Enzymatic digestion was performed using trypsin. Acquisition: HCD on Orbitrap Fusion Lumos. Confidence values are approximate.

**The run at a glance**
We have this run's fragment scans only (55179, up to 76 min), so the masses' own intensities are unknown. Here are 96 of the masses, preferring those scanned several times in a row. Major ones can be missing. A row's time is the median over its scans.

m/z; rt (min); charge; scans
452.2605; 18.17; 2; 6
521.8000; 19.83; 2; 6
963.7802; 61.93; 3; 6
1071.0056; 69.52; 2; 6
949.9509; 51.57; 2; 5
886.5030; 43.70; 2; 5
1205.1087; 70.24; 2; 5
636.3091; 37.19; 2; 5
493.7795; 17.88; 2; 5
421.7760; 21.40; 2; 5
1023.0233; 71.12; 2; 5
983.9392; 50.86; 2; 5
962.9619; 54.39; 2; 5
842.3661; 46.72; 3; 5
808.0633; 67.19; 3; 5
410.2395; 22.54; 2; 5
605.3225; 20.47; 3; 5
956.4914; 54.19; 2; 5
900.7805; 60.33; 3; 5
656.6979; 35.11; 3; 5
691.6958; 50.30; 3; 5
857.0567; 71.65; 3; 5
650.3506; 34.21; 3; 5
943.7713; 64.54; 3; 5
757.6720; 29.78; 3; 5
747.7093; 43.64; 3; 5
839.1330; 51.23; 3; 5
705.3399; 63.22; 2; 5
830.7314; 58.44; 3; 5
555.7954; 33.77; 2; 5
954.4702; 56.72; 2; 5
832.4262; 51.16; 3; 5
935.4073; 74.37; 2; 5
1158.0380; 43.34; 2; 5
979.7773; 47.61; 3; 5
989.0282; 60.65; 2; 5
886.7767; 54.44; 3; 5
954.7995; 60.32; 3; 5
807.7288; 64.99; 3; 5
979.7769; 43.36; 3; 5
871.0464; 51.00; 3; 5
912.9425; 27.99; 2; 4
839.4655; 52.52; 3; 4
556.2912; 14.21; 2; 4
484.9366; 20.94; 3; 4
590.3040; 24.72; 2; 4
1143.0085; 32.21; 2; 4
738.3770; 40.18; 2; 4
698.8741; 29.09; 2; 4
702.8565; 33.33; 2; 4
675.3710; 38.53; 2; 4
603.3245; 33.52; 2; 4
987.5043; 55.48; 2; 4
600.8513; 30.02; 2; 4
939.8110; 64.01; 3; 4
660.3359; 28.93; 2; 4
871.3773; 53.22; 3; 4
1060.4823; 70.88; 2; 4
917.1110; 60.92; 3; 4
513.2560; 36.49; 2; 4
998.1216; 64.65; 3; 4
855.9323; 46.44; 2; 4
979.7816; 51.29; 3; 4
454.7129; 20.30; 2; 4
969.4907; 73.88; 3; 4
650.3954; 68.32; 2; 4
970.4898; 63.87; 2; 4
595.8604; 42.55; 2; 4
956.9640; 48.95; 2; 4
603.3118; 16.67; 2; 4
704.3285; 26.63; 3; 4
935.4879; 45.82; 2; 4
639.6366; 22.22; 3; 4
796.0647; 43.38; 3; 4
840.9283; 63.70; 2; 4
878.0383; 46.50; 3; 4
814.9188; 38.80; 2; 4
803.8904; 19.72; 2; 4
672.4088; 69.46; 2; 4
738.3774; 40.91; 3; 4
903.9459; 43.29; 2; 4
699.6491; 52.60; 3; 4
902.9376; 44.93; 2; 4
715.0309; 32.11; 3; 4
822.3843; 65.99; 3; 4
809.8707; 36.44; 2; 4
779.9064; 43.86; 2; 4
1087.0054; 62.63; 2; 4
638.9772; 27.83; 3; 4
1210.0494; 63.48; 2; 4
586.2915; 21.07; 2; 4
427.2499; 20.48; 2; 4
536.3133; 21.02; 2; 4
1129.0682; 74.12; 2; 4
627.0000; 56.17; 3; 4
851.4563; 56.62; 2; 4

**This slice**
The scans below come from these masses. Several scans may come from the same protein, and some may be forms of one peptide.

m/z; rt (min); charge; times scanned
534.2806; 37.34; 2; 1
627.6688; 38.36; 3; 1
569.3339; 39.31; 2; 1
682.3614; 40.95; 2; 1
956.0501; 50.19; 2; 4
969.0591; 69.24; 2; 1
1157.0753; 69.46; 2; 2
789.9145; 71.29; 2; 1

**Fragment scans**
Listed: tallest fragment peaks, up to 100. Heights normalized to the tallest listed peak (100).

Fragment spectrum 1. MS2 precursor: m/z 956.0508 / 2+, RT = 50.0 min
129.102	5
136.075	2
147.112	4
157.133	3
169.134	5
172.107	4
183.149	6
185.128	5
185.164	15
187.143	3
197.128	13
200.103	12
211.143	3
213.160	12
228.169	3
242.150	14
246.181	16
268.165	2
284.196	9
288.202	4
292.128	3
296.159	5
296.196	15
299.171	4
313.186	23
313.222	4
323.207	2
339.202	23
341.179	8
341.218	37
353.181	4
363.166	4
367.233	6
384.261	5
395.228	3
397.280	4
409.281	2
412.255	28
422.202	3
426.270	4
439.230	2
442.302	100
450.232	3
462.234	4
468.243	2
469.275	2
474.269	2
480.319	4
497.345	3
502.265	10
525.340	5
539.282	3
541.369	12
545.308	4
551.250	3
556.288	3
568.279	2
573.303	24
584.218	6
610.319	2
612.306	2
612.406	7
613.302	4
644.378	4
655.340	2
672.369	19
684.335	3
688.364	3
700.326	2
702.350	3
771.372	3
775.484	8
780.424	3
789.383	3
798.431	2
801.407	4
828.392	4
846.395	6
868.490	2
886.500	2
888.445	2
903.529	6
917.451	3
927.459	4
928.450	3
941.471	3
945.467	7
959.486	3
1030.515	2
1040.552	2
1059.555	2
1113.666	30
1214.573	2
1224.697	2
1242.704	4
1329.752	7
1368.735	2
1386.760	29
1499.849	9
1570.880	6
Interpretation: VLQALGSEPIQYAVPVVK
Certainty: 99%
Peaks accounted for: 442.302 is y4; 341.218 is b3; 1113.666 is y10; 1386.760 is y13; 412.255 is b4; 573.303 is PIQYA internal; 339.202 is PIQ internal; 313.186 is LQA internal; 672.369 is PIQYAV internal; 246.181 is y2; 185.164 is a2; 296.196 is VPV internal; 242.150 is LQ internal; 197.128 is VP internal; 541.369 is y5; 200.103 is QA internal; 213.160 is b2; 502.265 is PIQY internal; 1499.849 is y14; 612.406 is y6; 1329.752 is y12; 903.529 is y8; 367.233 is AVPV internal; 183.149 is PI-CO internal; 1570.880 is y15; 185.128 is AL internal; 169.134 is VP-CO internal; 525.340 is b5; 129.102 is y1-H2O; 384.261 is a4; 1242.704 is y11; 462.234 is QYAV internal; 363.166 is QYA internal; 147.112 is y1; 426.270 is LQAL internal; 172.107 is QA-CO internal; 313.222 is a3; 228.169 is y2-H2O; 292.128 is QY internal; 211.143 is PI internal; 497.345 is a5; 395.228 is b4-NH3; 157.133 is AL-CO internal; 780.424 is b8-H2O; 468.243 is EPIQ internal; 268.165 is AVP internal; 1224.697 is y11-H2O; 136.075 is imm. Y; 1368.735 is y13-H2O; 323.207 is b3-H2O; 798.431 is b8; 886.500 is y8-NH3

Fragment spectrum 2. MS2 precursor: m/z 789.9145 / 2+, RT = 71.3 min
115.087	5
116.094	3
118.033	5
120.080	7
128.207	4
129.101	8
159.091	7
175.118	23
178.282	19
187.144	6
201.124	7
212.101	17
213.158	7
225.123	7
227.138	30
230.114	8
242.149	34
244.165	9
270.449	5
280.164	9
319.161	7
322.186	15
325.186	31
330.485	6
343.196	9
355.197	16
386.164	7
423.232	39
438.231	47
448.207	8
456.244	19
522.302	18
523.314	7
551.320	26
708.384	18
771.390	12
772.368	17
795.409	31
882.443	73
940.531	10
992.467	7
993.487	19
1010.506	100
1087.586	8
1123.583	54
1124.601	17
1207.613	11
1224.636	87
Interpretation: (+42.01)-ALQTLQSSWVTFR
Certainty: 99%
Peaks accounted for: 1010.506 is y8; 1224.636 is y10; 882.443 is y7; 1123.583 is y9; 438.231 is b4-H2O; 423.232 is y3; 242.149 is LQ internal; 795.409 is y6; 325.186 is LQT-H2O internal; 227.138 is b2; 551.320 is b5-H2O; 175.118 is y1; 456.244 is b4; 993.487 is y8-NH3; 522.302 is y4; 708.384 is y5; 212.101 is QT-H2O internal; 355.197 is b3; 322.186 is y2; 1207.613 is y10-NH3; 343.196 is LQT internal; 230.114 is QT internal; 159.091 is imm. W; 201.124 is VT internal; 120.080 is imm. F

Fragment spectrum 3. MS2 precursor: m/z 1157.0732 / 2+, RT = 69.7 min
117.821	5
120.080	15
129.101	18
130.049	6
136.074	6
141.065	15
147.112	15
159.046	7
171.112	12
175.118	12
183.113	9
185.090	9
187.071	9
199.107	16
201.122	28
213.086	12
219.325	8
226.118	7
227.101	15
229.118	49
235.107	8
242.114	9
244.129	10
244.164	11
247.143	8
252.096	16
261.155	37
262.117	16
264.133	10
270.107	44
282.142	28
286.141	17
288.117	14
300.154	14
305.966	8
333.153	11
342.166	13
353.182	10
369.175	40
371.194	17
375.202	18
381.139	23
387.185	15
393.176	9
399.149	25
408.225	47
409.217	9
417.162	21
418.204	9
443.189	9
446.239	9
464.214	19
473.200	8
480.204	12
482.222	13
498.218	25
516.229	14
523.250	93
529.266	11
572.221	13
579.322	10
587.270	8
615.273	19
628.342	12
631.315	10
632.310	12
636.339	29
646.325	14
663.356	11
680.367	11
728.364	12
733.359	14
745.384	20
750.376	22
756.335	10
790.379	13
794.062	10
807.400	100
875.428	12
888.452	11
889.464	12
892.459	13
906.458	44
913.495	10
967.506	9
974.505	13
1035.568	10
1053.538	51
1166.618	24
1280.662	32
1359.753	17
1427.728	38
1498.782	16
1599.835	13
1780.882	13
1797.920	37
Interpretation: VEGTEPTTAFNLFVGNLN(+0.98)FNK
Certainty: 99%
Peaks accounted for: 807.400 is y7; 523.250 is y4; 1053.538 is y9; 229.118 is b2; 408.225 is y3; 906.458 is y8; 270.107 is EGT-H2O internal; 369.175 is b4-H2O; 1427.728 is y12; 261.155 is y2; 1797.920 is y16; 1280.662 is y11; 636.339 is y5; 201.122 is a2; 282.142 is PTT-H2O internal; 498.218 is b5-H2O; 1166.618 is y10; 750.376 is y6; 417.162 is EGTE internal; 375.202 is FNL internal; 129.101 is y1-H2O; 371.194 is PTTA internal; 286.141 is b3; 1498.782 is y13; 199.107 is PT internal; 262.117 is FN internal; 387.185 is b4; 120.080 is imm. F; 147.112 is y1; 227.101 is EP internal; 288.117 is EGT internal; 733.359 is y6-NH3; 516.229 is b5; 300.154 is PTT internal; 1780.882 is y16-NH3; 790.379 is y7-NH3; 1599.835 is y14; 632.310 is y11-NH3++; 171.112 is PT-CO internal; 333.153 is AFN internal; 244.129 is y2-NH3; 187.071 is EG internal; 446.239 is AFNL internal; 418.204 is FVGN internal; 247.143 is FV internal

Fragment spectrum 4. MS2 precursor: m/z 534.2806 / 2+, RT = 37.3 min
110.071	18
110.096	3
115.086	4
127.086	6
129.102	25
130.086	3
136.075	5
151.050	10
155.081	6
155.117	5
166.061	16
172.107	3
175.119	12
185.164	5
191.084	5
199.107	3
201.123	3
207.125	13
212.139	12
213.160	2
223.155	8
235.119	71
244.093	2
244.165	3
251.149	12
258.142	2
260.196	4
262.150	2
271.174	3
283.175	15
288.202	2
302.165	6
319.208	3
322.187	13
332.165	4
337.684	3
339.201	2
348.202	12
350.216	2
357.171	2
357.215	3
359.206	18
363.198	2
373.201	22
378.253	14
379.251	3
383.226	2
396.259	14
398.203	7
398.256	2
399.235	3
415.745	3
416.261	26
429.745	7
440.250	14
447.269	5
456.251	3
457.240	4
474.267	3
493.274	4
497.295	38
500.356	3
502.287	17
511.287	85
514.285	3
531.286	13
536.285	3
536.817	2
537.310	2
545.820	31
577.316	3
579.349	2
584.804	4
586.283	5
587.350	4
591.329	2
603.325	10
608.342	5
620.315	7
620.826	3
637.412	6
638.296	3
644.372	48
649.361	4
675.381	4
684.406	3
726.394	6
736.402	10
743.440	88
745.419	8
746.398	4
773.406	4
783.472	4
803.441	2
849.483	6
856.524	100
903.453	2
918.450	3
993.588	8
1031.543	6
Interpretation: M(+15.99)ALSIVDFR
Certainty: 90%
Peaks accounted for: 322.187 is y2; 175.119 is y1; 736.402 is y6; 849.483 is y7; 155.081 is b2-CH4SO; 191.084 is a2; 649.361 is y5; 332.165 is b3; 536.285 is y4

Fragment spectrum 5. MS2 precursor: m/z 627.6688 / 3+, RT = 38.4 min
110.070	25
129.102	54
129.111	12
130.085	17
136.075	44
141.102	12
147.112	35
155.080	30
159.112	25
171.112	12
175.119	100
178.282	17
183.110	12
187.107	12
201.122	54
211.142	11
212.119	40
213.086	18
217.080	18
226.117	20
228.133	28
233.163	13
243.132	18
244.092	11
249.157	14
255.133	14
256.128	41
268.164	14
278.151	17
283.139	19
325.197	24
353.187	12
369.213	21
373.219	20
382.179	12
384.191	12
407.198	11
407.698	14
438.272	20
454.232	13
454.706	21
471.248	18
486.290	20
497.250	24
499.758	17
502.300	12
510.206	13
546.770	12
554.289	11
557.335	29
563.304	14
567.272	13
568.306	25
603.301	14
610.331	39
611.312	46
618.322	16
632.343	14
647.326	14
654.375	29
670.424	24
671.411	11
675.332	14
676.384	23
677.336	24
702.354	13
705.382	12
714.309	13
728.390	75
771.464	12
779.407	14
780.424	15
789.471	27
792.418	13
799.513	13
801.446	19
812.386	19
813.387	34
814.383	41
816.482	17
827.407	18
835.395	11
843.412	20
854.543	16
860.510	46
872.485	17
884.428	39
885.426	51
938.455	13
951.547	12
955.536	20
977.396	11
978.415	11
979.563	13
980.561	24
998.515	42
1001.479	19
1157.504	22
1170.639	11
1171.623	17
Interpretation: KN(-17.03)GGLGHM(+15.99)NIALLSDLTK
Certainty: 20%
Other contenders: KNGGLGHM(+15.99)N(-17.03)IALLSDLTK, 10%
Peaks accounted for (best match): 129.102 is y1-H2O; 860.510 is y8; 147.112 is y1; 789.471 is y7; 110.070 is imm. H; 676.384 is y6; 454.706 is b9++; 226.117 is b2; 283.139 is b3; 130.085 is y1-NH3; 563.304 is y5; 603.301 is b12++; 647.326 is b7; 771.464 is y7-H2O; 546.770 is b11++

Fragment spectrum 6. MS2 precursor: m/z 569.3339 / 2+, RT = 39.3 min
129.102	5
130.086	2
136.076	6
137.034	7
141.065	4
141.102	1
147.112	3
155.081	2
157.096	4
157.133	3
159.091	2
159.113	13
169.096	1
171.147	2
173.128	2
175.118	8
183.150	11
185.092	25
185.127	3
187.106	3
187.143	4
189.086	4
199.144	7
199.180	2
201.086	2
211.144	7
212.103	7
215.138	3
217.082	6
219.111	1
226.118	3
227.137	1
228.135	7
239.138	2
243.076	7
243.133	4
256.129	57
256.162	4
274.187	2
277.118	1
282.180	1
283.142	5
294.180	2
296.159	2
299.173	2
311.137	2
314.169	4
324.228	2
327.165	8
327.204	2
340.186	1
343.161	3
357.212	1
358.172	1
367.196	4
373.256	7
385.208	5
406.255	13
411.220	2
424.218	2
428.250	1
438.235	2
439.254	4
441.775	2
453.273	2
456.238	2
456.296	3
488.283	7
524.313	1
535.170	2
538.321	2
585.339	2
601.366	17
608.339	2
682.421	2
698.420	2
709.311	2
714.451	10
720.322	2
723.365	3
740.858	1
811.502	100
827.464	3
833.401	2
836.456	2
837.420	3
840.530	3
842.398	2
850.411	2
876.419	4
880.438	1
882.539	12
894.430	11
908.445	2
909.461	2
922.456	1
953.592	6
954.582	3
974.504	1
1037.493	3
Interpretation: (+26.02)-TGAAPIIDVVR
Certainty: 85%
Peaks accounted for: 811.502 is y7; 256.129 is b3; 185.092 is b2; 601.366 is y5; 406.255 is y7++; 882.539 is y8; 183.150 is PI-CO internal; 714.451 is y6; 327.165 is b4; 175.118 is y1; 373.256 is y3; 228.135 is a3; 488.283 is y4; 211.144 is PI internal; 199.144 is VV internal; 157.096 is a2; 314.169 is DVV internal; 439.254 is PIID internal; 441.775 is y8++; 274.187 is y2; 538.321 is PIIDV internal; 424.218 is b5; 324.228 is PII internal; 299.173 is a4; 171.147 is VV-CO internal; 141.102 is AP-CO internal; 169.096 is AP internal; 282.180 is API internal

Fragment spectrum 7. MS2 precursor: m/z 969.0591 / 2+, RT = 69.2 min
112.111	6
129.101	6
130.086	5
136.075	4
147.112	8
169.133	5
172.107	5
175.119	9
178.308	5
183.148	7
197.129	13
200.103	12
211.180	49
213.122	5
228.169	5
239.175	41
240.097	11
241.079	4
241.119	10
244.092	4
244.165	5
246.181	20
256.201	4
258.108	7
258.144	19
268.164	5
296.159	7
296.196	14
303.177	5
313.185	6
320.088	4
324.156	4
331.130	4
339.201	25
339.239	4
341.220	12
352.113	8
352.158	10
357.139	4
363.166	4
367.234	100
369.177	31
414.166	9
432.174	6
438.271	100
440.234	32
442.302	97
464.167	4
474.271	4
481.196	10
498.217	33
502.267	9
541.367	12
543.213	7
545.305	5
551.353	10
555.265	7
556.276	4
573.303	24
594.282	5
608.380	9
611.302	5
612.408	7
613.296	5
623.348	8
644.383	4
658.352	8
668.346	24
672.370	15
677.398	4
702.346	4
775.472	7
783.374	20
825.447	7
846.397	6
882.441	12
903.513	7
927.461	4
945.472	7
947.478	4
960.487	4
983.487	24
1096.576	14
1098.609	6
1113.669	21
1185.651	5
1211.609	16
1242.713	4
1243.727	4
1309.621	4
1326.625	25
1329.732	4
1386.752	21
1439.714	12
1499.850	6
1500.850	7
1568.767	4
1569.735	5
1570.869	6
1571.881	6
Compared with scan 1, this peptide measures about 26.02 Da heavier. Shared peaks include that scan's y6, y8, y10, y11, y12, y13, y14 and y15. Shifted by that mass: scan 1's b2 to 239.175, b3 to 367.234, b4 to 438.271, b5 to 551.353.
Interpretation: (+26.02)-VLQALGSEPIQYAVPVVK
Certainty: 90%
Peaks accounted for: 438.271 is b4; 367.234 is b3; 442.302 is y4; 211.180 is a2; 239.175 is b2; 339.201 is PIQ internal; 573.303 is PIQYA internal; 1113.669 is y10; 1386.752 is y13; 246.181 is y2; 258.144 is LGS internal; 672.370 is PIQYAV internal; 296.196 is VPV internal; 197.129 is VP internal; 541.367 is y5; 200.103 is QA internal; 551.353 is b5; 502.267 is PIQY internal; 608.380 is b6; 147.112 is y1; 612.408 is y6; 903.513 is y8; 775.472 is y7; 1500.850 is y14 isotope; 313.185 is LQA internal; 129.101 is y1-H2O; 1499.850 is y14; 1571.881 is y15 isotope; 1570.869 is y15; 268.164 is AVP internal; 169.133 is VP-CO internal; 228.169 is y2-H2O; 130.086 is y1-NH3; 172.107 is QA-CO internal; 363.166 is QYA internal; 1243.727 is y11 isotope; 136.075 is imm. Y; 1329.732 is y12; 677.398 is b7-H2O; 339.239 is a3; 1242.713 is y11

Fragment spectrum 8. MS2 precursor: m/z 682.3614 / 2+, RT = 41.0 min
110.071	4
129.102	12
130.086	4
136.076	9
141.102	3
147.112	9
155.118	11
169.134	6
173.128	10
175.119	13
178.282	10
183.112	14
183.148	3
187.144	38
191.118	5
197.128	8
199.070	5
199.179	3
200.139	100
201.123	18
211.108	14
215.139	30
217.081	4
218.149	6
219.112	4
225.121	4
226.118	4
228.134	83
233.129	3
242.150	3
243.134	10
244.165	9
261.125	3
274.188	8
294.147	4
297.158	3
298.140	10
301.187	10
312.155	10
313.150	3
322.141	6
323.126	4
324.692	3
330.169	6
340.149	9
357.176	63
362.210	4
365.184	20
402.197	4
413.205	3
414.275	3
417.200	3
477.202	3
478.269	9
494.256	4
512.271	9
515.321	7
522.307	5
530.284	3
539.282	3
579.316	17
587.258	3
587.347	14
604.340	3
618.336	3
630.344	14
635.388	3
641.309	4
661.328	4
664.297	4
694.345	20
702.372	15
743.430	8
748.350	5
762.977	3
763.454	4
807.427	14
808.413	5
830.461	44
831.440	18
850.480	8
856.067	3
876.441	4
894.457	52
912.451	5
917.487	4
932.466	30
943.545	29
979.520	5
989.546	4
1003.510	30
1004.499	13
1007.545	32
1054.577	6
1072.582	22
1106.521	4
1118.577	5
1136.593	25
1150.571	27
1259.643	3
Interpretation: NLEISIDTLM(+15.99)AK
Certainty: 99%
Peaks accounted for: 200.139 is a2; 228.134 is b2; 357.176 is b3; 894.457 is y8; 830.461 is y8-CH4SO; 187.144 is TL-CO internal; 1007.545 is y9; 215.139 is TL internal; 943.545 is y9-CH4SO; 1136.593 is y10; 1072.582 is y10-CH4SO; 694.345 is y6; 365.184 is y3; 201.123 is y2-NH3; 579.316 is y5; 630.344 is y6-CH4SO; 211.108 is b2-NH3; 807.427 is y7; 129.102 is y1-H2O; 243.134 is LE internal; 301.187 is y3-CH4SO; 340.149 is b3-NH3; 147.112 is y1; 478.269 is y4; 743.430 is y7-CH4SO; 197.128 is TL-H2O internal; 515.321 is y5-CH4SO; 218.149 is y2; 1118.577 is y10-H2O; 199.070 is DT-H2O internal; 217.081 is DT internal; 130.086 is y1-NH3; 876.441 is y8-H2O; 225.121 is LE-H2O internal; 477.202 is DTLM(+15.99) internal; 417.200 is SIDT internal; 539.282 is b5-H2O; 261.125 is LM(+15.99) internal

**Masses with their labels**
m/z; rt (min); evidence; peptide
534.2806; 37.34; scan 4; M(+15.99)ALSIVDFR
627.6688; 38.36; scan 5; KN(-17.03)GGLGHM(+15.99)NIALLSDLTK (only a guess)
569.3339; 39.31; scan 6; (+26.02)-TGAAPIIDVVR
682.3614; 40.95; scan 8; NLEISIDTLM(+15.99)AK
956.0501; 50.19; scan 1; VLQALGSEPIQYAVPVVK
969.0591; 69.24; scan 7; (+26.02)-VLQALGSEPIQYAVPVVK
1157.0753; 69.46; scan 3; VEGTEPTTAFNLFVGNLN(+0.98)FNK
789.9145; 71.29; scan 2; (+42.01)-ALQTLQSSWVTFR